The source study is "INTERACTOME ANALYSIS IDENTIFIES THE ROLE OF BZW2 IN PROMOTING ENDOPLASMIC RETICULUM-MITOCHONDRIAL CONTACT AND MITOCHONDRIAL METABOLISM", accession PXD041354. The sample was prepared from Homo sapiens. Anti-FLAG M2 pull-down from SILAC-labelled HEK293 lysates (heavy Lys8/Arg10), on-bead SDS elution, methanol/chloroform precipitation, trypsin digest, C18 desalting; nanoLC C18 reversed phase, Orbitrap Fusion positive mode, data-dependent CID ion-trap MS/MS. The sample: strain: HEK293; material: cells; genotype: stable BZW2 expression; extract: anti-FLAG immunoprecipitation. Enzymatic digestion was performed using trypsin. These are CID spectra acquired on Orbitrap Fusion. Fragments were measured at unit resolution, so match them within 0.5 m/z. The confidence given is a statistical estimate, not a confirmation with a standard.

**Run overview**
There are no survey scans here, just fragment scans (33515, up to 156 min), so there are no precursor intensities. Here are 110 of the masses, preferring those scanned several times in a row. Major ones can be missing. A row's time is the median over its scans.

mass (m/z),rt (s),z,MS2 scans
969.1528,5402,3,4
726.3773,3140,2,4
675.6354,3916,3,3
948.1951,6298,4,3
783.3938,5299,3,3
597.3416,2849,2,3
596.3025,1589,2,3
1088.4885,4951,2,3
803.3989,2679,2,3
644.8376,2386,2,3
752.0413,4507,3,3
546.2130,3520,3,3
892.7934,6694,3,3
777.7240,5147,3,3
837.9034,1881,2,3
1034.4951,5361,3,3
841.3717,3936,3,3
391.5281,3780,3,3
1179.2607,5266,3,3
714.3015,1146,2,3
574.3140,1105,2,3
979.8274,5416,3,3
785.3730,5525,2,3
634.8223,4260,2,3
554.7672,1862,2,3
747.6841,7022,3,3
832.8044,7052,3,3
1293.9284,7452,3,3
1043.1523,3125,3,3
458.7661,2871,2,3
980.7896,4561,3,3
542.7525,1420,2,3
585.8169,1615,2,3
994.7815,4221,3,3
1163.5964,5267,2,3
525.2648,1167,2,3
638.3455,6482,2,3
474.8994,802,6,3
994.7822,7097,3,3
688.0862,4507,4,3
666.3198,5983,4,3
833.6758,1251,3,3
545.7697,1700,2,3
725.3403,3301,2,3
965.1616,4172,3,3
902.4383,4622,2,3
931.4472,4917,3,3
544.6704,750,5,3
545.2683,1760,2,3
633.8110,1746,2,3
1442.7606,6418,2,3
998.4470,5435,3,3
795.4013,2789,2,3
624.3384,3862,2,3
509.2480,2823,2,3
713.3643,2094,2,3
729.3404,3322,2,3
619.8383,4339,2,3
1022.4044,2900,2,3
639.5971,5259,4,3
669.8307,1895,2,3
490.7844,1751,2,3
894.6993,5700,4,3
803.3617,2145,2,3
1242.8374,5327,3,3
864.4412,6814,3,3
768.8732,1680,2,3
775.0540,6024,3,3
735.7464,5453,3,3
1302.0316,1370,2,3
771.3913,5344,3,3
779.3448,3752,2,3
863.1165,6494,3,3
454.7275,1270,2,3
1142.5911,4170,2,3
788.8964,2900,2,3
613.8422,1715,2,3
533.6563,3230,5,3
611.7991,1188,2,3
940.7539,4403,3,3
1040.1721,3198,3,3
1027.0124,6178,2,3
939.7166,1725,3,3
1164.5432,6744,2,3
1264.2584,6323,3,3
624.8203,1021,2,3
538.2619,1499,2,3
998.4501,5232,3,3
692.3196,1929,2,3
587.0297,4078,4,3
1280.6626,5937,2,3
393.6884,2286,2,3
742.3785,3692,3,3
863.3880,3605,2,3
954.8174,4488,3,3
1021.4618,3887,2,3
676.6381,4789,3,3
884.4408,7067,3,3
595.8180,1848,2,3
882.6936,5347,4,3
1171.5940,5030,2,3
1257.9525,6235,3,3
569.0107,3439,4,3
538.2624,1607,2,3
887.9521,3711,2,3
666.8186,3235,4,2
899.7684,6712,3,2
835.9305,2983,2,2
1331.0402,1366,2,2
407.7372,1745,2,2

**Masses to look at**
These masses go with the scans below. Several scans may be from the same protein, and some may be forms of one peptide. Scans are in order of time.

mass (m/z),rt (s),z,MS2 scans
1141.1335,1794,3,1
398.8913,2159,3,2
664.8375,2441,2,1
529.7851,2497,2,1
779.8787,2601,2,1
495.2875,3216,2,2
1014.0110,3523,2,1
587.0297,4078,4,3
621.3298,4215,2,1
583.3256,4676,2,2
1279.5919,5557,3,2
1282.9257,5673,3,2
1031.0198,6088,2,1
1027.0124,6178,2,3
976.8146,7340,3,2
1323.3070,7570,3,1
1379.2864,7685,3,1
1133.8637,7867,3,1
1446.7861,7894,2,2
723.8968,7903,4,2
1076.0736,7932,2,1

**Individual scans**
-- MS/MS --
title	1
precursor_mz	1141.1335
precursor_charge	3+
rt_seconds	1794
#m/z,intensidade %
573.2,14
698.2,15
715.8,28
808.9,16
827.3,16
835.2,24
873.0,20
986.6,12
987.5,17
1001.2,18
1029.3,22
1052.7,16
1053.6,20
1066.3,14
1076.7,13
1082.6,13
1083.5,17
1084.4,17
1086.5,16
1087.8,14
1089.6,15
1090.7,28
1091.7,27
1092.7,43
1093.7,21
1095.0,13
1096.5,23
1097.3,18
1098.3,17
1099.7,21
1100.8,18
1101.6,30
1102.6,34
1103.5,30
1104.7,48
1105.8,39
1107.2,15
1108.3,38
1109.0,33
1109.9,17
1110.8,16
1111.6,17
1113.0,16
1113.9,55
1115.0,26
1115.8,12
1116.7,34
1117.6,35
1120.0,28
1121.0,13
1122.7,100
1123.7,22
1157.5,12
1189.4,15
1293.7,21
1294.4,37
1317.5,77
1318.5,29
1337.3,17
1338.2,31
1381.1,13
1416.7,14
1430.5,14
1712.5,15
Best match: EGGGDSSASSPTEEEQEQGEIGAC[Carbamidomethyl]SDEGTAQEGK[Label:13C(6)15N(2)] (good, 90%)
What each peak is: 698.2 y7; 715.8 y14++; 808.9 y16++; 827.3 y8; 835.2 b10; 873.0 y17++; 987.5 b20-H2O++; 1001.2 y19++; 1029.3 y10; 1052.7 b21++; 1066.3 y20++; 1116.7 b23++; 1189.4 y11; 1294.4 y24++; 1317.5 y13; 1318.5 y13 13C; 1381.1 y26++; 1416.7 y27++; 1430.5 y14

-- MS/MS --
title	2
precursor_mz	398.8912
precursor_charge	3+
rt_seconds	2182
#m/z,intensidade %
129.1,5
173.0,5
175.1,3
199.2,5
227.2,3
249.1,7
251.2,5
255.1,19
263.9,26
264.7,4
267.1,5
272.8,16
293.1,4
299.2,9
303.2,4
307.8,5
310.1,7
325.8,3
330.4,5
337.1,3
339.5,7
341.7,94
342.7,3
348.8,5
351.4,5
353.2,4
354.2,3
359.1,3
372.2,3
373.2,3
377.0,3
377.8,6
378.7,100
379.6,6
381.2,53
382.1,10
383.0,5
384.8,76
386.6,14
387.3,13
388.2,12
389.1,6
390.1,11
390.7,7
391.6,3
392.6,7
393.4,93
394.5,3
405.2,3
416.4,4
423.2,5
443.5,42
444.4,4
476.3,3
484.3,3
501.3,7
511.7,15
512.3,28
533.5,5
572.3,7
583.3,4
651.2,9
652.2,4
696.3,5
Best match: [Carbamyl]-EHLLDQLKR (fair, 80%); or something unlisted (speculative, 20%)
What each peak is: 173.0 b1; 175.1 y1; 272.8 y4++; 303.2 y2; 310.1 b2; 341.7 y8+++; 381.2 b6-H2O++; 386.6 y6++; 390.1 b6++; 416.4 y3; 423.2 b3; 443.5 y7++; 512.3 y8++; 651.2 b5; 652.2 b5 13C

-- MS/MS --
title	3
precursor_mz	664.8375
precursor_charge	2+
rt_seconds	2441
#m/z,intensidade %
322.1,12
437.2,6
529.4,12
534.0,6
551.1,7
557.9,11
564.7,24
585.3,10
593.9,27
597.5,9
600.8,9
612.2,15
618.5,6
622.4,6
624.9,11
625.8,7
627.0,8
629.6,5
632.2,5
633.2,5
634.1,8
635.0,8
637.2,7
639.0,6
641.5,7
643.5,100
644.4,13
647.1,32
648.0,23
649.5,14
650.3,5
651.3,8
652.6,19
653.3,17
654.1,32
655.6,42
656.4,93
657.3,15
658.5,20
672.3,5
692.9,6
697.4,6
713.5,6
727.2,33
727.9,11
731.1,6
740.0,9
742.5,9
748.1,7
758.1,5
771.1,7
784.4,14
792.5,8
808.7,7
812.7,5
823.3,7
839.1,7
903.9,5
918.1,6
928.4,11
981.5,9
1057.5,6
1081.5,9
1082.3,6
Best match: [Carbamyl]-VEETTEHLVTK (speculative, 35%); or something unlisted (fair, 65%)
What each peak is: 529.4 y9++; 585.3 b5-H2O; 593.9 y10++; 597.5 y5; 655.6 p-H2O++; 928.4 y8; 1057.5 y9; 1081.5 b9

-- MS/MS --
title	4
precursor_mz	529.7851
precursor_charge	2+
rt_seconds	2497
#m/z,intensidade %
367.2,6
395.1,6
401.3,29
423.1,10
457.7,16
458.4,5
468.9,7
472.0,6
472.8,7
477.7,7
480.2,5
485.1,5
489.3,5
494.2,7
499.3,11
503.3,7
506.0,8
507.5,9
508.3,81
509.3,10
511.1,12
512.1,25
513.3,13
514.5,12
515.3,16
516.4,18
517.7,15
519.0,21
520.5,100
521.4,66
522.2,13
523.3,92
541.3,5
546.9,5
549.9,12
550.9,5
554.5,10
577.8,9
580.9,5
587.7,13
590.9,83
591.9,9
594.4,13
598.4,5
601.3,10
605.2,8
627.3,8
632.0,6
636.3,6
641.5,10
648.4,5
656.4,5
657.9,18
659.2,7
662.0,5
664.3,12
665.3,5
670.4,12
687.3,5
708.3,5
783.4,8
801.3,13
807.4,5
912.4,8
Best match: [Carbamyl]-TLHQIFEK (fair, 80%); or something unlisted (speculative, 20%)
What each peak is: 367.2 a3; 395.1 b3; 401.3 y6++; 423.1 y3; 457.7 y7++; 520.5 p-H2O++; 523.3 b4; 636.3 b5; 664.3 y5; 665.3 y5 13C; 801.3 y6; 912.4 b7

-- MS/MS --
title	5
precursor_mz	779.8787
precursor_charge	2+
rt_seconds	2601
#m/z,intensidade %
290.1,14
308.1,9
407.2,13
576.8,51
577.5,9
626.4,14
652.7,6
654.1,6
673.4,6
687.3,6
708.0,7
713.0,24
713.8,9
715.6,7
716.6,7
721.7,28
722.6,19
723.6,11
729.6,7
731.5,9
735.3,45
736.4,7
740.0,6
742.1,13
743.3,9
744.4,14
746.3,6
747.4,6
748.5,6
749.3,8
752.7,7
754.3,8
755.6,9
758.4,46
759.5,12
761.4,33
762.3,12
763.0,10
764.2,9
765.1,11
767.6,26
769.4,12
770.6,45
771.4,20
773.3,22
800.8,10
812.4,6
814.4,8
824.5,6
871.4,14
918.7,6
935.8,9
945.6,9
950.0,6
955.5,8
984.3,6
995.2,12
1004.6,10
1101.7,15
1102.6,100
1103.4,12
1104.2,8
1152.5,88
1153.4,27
Best match: [Carbamyl]-TYVPALEQSADGHK (good, 85%); or something unlisted (speculative, 15%)
What each peak is: 290.1 b2-H2O; 308.1 b2; 407.2 b3; 576.8 y11++; 626.4 y12++; 708.0 y13++; 770.6 p-H2O++; 871.4 y8; 984.3 y9; 1152.5 y11; 1153.4 y11 13C

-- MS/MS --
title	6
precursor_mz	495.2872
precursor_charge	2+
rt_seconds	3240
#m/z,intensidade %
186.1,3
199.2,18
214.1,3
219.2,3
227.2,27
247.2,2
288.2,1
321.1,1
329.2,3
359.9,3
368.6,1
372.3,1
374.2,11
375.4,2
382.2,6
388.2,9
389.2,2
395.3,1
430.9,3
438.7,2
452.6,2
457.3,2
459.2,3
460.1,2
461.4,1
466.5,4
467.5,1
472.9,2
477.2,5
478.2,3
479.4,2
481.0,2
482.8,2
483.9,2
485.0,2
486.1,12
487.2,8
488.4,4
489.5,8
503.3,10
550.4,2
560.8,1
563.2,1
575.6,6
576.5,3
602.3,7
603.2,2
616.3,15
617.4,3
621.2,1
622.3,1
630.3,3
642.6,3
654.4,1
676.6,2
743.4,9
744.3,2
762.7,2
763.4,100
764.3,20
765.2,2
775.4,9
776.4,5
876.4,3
Best match: not identified

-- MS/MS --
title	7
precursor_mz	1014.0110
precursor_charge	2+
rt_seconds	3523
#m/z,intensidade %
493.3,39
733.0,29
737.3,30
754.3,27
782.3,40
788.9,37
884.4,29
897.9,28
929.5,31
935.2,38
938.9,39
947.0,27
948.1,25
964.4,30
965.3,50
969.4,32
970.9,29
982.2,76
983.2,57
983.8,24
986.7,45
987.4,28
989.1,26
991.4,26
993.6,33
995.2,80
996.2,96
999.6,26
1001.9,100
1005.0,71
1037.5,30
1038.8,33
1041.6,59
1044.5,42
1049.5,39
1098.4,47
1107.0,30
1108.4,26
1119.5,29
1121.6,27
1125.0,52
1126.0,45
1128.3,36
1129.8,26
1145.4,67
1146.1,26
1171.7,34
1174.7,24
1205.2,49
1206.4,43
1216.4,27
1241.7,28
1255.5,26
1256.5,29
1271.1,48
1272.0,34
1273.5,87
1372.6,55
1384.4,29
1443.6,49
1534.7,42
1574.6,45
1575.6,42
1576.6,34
Best match: VENLQAVQTDFSSDPLQK[Label:13C(6)15N(2)] (firm, 99%)
What each peak is: 493.3 y4; 737.3 b7-NH3; 754.3 b7; 782.3 y7; 929.5 y8; 964.4 y17++; 1005.0 p-H2O++; 1044.5 y9; 1098.4 b10; 1145.4 y10; 1255.5 y11-H2O; 1256.5 y11-NH3; 1273.5 y11; 1372.6 y12; 1443.6 y13; 1534.7 b14

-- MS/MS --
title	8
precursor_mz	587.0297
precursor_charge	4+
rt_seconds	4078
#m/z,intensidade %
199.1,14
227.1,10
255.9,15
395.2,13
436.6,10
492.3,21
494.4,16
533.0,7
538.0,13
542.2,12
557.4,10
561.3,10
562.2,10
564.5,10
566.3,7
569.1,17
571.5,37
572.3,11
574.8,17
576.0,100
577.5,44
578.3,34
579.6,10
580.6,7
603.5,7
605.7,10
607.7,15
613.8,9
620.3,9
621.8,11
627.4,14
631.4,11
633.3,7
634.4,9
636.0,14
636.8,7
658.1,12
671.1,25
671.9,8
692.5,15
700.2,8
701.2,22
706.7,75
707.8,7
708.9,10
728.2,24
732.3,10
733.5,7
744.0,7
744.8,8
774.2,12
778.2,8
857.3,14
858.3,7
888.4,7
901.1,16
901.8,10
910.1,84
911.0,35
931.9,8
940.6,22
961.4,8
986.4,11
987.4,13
Best match: VSAVNC[Carbamidomethyl]AGQGEPIEM[Oxidation]NEPVQAK isolated at M+1 (speculative, 30%); or something unlisted (fair, 70%)
What each peak is: 542.2 y5; 631.4 b6; 633.3 b13-H2O++; 701.2 y12++; 706.7 b14++; 857.3 y16++; 901.8 b17++

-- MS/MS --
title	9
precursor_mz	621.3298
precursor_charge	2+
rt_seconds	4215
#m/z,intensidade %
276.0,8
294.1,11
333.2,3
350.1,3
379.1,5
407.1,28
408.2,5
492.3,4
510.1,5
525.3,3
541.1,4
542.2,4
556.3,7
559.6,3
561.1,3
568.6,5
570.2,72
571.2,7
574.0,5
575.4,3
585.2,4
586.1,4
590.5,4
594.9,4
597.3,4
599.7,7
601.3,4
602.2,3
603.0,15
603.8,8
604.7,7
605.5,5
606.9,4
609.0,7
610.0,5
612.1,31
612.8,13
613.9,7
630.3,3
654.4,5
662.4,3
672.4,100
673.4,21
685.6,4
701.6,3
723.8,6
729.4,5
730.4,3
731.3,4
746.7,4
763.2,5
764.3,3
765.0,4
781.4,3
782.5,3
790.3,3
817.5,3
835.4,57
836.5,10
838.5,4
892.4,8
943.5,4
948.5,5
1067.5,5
Best match: [Carbamyl]-SYLYPSTLVR (good, 90%)
What each peak is: 276.0 b2-H2O; 294.1 b2; 379.1 a3; 407.1 b3; 408.2 b3 13C; 570.2 b4; 571.2 b4 13C; 612.1 p-H2O++; 654.4 y6-H2O; 672.4 y6; 673.4 y6 13C; 835.4 y7; 836.5 y7 13C; 948.5 y8; 1067.5 b9

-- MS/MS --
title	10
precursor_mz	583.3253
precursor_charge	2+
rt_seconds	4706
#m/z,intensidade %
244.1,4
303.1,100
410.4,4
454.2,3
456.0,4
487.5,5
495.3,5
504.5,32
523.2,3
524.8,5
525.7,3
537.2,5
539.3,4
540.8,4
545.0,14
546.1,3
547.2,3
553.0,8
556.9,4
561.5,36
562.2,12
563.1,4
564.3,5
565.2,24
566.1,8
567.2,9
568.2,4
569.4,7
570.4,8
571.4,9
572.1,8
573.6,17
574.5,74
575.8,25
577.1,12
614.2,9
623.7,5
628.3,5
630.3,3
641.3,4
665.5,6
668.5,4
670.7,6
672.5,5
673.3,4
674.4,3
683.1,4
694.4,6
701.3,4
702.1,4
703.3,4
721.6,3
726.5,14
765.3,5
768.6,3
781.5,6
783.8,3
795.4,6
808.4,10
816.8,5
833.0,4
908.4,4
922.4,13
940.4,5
Best match: no peptide assigned

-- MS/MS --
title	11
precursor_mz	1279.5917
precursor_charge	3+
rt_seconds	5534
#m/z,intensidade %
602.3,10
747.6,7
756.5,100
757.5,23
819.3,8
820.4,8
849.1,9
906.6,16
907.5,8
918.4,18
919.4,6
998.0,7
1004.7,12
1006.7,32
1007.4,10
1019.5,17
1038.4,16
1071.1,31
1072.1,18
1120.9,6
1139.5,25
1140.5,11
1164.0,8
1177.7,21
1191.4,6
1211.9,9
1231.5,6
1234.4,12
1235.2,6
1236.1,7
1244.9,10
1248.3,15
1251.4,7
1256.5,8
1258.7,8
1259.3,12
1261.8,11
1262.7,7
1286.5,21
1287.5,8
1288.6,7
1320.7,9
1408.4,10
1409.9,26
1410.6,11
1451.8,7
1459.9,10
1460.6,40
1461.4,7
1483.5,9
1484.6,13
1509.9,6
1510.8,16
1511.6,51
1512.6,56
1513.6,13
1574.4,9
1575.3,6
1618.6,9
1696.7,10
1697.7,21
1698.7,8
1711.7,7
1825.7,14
Best match: IYEGQVEVTGDEYNVESIDGQPGAFTC[Carbamidomethyl]YLDAGLAR (firm, 99%)
What each peak is: 602.3 y6; 756.5 y14++; 819.3 b7; 849.1 y16++ or b15++; 906.6 y17++; 918.4 b8; 919.4 b8 13C; 1006.7 y19++; 1019.5 b9; 1038.4 y9; 1071.1 y20++ or b19++; 1139.5 y10; 1140.5 y10 13C; 1177.7 y22++; 1191.4 b11; 1211.9 b22++; 1231.5 b23-H2O++; 1259.3 y23++; 1286.5 y11; 1287.5 y11 13C; 1320.7 b12; 1409.9 y26++; 1460.6 y27++; 1483.5 b13; 1509.9 y28++; 1511.6 y14; 1512.6 y14 13C; 1574.4 y29++; 1618.6 b29++; 1696.7 y16 or b15; 1711.7 b31++; 1825.7 b16

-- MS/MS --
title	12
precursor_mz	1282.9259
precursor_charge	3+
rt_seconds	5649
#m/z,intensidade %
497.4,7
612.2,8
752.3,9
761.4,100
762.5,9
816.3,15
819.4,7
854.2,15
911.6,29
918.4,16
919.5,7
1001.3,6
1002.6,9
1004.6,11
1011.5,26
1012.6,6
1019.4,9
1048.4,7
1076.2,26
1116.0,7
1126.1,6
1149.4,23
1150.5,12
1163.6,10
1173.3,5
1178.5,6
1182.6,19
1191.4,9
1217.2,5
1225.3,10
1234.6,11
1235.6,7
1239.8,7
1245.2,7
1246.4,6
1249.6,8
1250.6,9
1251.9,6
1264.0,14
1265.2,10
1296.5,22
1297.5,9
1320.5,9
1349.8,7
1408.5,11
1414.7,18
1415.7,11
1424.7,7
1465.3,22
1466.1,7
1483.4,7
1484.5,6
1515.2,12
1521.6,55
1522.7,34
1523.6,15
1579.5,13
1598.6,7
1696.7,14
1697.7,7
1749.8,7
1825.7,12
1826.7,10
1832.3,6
Against scan 11, this peptide measures about 10.00 Da heavier. The peaks in common include that scan's b7, b8, b9, b11, b12 and b16. Moved by the same mass: that scan's y6 to 612.2, y9 to 1048.4, y10 to 1149.4, y11 to 1296.5, y14 to 1521.6.
Best match: IYEGQVEVTGDEYNVESIDGQPGAFTC[Carbamidomethyl]YLDAGLAR[Label:13C(6)15N(4)] (firm, 99%)
What each peak is: 612.2 y6; 761.4 y14++; 819.4 b7; 911.6 y17++; 918.4 b8; 919.5 b8 13C; 1001.3 b9-H2O; 1004.6 b18-H2O++; 1011.5 y19++; 1019.4 b9; 1048.4 y9; 1076.2 y20++; 1149.4 y10; 1150.5 y10 13C; 1163.6 b21++; 1182.6 y22++; 1191.4 b11; 1264.0 y23++; 1296.5 y11; 1297.5 y11 13C; 1320.5 b12; 1414.7 y26++; 1424.7 y13; 1465.3 y27++; 1515.2 y28++; 1521.6 y14; 1522.7 y14 13C; 1579.5 b14-H2O or y29++; 1696.7 b15; 1697.7 b15 13C; 1825.7 b16; 1826.7 b16 13C

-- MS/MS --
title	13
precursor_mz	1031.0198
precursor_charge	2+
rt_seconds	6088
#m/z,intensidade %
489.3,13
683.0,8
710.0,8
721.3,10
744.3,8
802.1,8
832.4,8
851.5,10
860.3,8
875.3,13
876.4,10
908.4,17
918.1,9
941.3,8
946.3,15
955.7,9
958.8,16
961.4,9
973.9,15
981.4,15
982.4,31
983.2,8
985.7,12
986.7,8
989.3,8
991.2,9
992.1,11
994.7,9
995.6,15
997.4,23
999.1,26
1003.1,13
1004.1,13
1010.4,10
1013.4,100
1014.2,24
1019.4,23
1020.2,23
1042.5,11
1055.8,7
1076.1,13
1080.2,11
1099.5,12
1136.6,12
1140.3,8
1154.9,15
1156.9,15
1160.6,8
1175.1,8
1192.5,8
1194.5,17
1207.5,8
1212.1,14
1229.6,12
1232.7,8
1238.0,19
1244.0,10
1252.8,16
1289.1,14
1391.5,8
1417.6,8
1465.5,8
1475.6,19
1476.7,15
Best match: DMIILPEMVGSMVGVYNGK[Label:13C(6)15N(2)] (fair, 75%); or something unlisted (speculative, 25%)
What each peak is: 489.3 y4; 744.3 y7; 851.5 y16++; 875.3 y8; 1019.4 y10; 1042.5 b9; 1099.5 b10; 1232.7 y12-NH3; 1475.6 y14; 1476.7 y14 13C

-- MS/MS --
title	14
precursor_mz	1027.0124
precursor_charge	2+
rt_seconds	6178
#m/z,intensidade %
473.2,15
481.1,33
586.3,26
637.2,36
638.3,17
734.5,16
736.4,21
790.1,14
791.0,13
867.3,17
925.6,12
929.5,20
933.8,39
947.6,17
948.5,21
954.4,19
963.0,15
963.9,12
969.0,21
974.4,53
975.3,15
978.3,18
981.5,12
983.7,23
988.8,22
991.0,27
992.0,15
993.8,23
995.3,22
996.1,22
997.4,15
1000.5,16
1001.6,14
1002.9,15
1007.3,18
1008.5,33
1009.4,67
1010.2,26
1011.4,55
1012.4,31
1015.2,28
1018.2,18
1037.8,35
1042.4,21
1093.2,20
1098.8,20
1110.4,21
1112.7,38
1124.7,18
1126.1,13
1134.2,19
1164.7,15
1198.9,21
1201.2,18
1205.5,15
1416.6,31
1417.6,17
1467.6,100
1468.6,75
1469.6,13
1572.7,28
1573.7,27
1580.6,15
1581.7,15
Best match: DMIILPEMVGSMVGVYNGK (firm, 99%)
What each peak is: 473.2 b4; 481.1 y4; 586.3 b5; 637.2 y6; 638.3 y6 13C; 734.5 y14++; 736.4 y7; 867.3 y8; 954.4 y9; 1011.4 y10; 1012.4 y10 13C; 1018.2 p-H2O++; 1042.4 b9; 1110.4 y11; 1416.6 b13; 1417.6 b13 13C; 1467.6 y14; 1468.6 y14 13C; 1572.7 b15; 1573.7 b15 13C; 1580.6 y15; 1581.7 y15 13C

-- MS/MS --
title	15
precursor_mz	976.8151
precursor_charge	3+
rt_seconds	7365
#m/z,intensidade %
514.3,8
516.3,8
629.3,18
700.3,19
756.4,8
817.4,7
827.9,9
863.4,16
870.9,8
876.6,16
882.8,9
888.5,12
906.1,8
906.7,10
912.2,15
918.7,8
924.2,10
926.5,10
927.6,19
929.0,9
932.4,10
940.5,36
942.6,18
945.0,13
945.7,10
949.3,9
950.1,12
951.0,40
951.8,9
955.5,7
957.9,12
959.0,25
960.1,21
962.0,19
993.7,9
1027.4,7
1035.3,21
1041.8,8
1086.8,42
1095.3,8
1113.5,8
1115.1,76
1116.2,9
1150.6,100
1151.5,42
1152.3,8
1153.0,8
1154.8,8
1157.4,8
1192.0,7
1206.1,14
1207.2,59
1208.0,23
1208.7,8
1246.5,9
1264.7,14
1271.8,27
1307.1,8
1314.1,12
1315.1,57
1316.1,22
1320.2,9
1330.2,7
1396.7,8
Best match: no confident match

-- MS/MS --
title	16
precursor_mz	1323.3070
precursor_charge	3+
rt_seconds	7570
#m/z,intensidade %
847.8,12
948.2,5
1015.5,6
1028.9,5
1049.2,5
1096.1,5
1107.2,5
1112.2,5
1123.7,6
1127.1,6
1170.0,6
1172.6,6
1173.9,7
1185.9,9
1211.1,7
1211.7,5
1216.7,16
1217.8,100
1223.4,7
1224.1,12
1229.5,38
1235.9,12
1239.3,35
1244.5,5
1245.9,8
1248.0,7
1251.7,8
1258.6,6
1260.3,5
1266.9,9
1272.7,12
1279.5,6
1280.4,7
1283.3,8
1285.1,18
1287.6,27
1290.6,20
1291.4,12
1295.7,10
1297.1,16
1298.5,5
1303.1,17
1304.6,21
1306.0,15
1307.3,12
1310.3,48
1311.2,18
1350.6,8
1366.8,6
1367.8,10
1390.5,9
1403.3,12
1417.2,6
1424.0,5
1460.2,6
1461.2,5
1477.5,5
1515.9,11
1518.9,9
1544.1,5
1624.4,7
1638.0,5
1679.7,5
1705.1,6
Best match: unassigned

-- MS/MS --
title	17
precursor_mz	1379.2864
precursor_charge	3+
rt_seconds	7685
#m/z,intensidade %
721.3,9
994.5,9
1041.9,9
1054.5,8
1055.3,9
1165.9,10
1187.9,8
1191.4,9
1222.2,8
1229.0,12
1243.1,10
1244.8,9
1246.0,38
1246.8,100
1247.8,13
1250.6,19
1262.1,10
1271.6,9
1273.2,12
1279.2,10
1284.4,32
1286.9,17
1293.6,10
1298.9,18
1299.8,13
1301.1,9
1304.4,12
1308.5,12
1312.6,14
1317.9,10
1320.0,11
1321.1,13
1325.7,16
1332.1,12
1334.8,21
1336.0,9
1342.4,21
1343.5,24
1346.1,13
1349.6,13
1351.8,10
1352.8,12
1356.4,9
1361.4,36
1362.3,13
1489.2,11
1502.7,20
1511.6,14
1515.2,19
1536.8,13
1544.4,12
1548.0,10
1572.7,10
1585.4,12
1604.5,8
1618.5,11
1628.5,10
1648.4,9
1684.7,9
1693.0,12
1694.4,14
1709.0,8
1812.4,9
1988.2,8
Best match: no reliable match

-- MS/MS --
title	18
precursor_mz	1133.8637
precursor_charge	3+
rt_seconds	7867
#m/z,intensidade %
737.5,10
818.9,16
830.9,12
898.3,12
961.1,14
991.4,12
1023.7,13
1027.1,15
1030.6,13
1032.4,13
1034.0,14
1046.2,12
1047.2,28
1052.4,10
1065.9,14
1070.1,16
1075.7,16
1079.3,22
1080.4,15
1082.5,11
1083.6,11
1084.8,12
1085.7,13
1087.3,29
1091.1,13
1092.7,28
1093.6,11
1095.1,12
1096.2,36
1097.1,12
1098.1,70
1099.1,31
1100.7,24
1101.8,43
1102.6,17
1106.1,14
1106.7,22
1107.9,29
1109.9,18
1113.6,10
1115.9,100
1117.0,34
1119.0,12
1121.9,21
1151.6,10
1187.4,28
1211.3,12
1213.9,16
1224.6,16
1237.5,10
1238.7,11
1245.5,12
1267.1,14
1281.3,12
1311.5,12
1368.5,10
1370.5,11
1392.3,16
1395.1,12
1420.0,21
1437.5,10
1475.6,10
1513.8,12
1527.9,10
Best match: none found

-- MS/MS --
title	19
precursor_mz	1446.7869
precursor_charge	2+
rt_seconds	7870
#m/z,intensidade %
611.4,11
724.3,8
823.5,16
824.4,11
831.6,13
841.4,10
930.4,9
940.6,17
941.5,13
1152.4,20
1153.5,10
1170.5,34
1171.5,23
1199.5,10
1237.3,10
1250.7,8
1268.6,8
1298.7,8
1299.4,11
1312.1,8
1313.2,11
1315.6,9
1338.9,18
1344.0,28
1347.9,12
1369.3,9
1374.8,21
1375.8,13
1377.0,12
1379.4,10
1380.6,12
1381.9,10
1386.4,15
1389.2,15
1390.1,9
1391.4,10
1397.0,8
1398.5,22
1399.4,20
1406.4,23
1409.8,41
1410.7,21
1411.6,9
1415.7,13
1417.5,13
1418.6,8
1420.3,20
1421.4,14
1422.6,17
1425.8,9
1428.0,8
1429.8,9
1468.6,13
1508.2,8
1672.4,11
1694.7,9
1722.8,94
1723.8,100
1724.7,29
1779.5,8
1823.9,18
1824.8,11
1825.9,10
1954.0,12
Best match: EVVEAVTIVETPPMVVVGIVGYVETPR[Label:13C(6)15N(4)] (good, 90%)
What each peak is: 611.4 y5; 841.4 b8; 930.4 y8; 940.6 b9; 1170.5 b11; 1171.5 b11 13C; 1199.5 y11; 1250.7 b12-NH3; 1298.7 y12; 1722.8 y16; 1723.8 y16 13C; 1823.9 y17; 1824.8 y17 13C

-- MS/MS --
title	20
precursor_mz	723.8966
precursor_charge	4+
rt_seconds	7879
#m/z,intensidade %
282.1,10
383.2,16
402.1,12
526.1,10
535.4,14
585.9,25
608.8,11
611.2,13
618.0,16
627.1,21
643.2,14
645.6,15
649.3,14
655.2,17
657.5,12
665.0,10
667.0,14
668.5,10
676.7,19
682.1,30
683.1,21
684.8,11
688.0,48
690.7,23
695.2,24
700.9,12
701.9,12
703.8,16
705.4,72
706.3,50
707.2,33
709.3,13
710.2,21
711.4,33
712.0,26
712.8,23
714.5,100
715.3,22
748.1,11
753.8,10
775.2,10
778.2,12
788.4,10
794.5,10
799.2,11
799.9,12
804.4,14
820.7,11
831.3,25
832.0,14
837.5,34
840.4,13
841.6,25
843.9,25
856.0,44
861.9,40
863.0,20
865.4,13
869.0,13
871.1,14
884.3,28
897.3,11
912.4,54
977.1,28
Best match: EVVEAVTIVETPPMVVVGIVGYVETPR[Label:13C(6)15N(4)] (good, 85%); or something unlisted (speculative, 15%)
What each peak is: 282.1 y2; 383.2 y3; 611.2 y5; 627.1 b6; 831.3 y7; 861.9 y16++; 912.4 y17++; 977.1 y18++

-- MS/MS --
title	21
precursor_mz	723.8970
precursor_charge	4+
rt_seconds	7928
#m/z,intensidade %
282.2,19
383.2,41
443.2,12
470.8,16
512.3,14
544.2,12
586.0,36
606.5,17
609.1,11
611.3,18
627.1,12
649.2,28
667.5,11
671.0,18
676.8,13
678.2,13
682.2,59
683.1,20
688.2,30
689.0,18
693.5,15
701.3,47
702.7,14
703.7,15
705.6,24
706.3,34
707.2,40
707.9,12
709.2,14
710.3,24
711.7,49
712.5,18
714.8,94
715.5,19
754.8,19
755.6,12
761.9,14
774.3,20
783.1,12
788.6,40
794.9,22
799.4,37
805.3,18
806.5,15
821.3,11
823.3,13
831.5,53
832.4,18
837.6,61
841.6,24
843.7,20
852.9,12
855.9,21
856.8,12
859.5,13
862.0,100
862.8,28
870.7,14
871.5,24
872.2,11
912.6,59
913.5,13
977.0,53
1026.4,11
The same precursor as scan 20. Shared peaks include scan 20's y2, y3, y5, y7, y16++, y17++ and y18++.
Best match: EVVEAVTIVETPPMVVVGIVGYVETPR[Label:13C(6)15N(4)] (good, 90%)
What each peak is: 282.2 y2; 383.2 y3; 512.3 y4; 611.3 y5; 774.3 y6; 831.5 y7; 832.4 y7 13C; 841.6 b8; 862.0 y16++; 912.6 y17++; 977.0 y18++

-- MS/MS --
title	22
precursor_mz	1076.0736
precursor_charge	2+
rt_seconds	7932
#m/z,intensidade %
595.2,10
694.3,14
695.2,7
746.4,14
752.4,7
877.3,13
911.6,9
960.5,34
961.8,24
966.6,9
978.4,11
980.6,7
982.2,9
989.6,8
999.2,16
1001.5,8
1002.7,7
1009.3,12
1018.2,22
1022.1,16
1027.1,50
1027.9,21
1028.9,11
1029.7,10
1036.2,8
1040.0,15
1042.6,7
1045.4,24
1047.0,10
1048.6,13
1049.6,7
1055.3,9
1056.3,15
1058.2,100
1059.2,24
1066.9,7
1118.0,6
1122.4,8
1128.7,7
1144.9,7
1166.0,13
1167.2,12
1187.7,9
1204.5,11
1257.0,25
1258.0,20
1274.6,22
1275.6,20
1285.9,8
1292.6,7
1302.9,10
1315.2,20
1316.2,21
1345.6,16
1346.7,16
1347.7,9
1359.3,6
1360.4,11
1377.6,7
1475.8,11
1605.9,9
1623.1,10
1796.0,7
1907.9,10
Best match: LLDMGFEASINTILEFLPK (good, 90%)
What each peak is: 746.4 y6; 877.3 b8; 960.5 y8; 1066.9 p-H2O++; 1187.7 y10; 1274.6 y11; 1275.6 y11 13C; 1292.6 b12; 1345.6 y12; 1346.7 y12 13C; 1377.6 a13; 1907.9 b17

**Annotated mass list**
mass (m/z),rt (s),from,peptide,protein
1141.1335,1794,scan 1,EGGGDSSASSPTEEEQEQGEIGAC[Carbamidomethyl]SDEGTAQEGK[Label:13C(6)15N(2)],MARCKSL1
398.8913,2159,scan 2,[Carbamyl]-EHLLDQLKR (uncertain),"KIF11, if the peptide is right"
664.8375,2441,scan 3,[Carbamyl]-VEETTEHLVTK (only a guess),"KIF11, if the peptide is right"
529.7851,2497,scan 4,[Carbamyl]-TLHQIFEK (uncertain),"KIF11, if the peptide is right"
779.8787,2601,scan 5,[Carbamyl]-TYVPALEQSADGHK,RBM10
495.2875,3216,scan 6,unlabelled,-
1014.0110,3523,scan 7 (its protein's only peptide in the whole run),VENLQAVQTDFSSDPLQK[Label:13C(6)15N(2)],PREB (rests on one peptide)
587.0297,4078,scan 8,VSAVNC[Carbamidomethyl]AGQGEPIEM[Oxidation]NEPVQAK isolated at M+1 (only a guess),"TTN, if the peptide is right"
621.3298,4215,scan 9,[Carbamyl]-SYLYPSTLVR,KIF11
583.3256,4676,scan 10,unlabelled,-
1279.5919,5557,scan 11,IYEGQVEVTGDEYNVESIDGQPGAFTC[Carbamidomethyl]YLDAGLAR,RPL5
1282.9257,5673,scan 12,IYEGQVEVTGDEYNVESIDGQPGAFTC[Carbamidomethyl]YLDAGLAR[Label:13C(6)15N(4)],RPL5
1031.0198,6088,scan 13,DMIILPEMVGSMVGVYNGK[Label:13C(6)15N(2)] (uncertain),"RPS15, if the peptide is right"
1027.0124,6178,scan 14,DMIILPEMVGSMVGVYNGK,RPS15
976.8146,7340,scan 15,unlabelled,-
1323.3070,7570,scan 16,unlabelled,-
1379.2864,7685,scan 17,unlabelled,-
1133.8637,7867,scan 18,unlabelled,-
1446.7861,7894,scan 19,EVVEAVTIVETPPMVVVGIVGYVETPR[Label:13C(6)15N(4)],RPL3
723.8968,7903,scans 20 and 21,EVVEAVTIVETPPMVVVGIVGYVETPR[Label:13C(6)15N(4)],RPL3
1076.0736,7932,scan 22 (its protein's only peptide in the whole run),LLDMGFEASINTILEFLPK,DDX55 (rests on one peptide)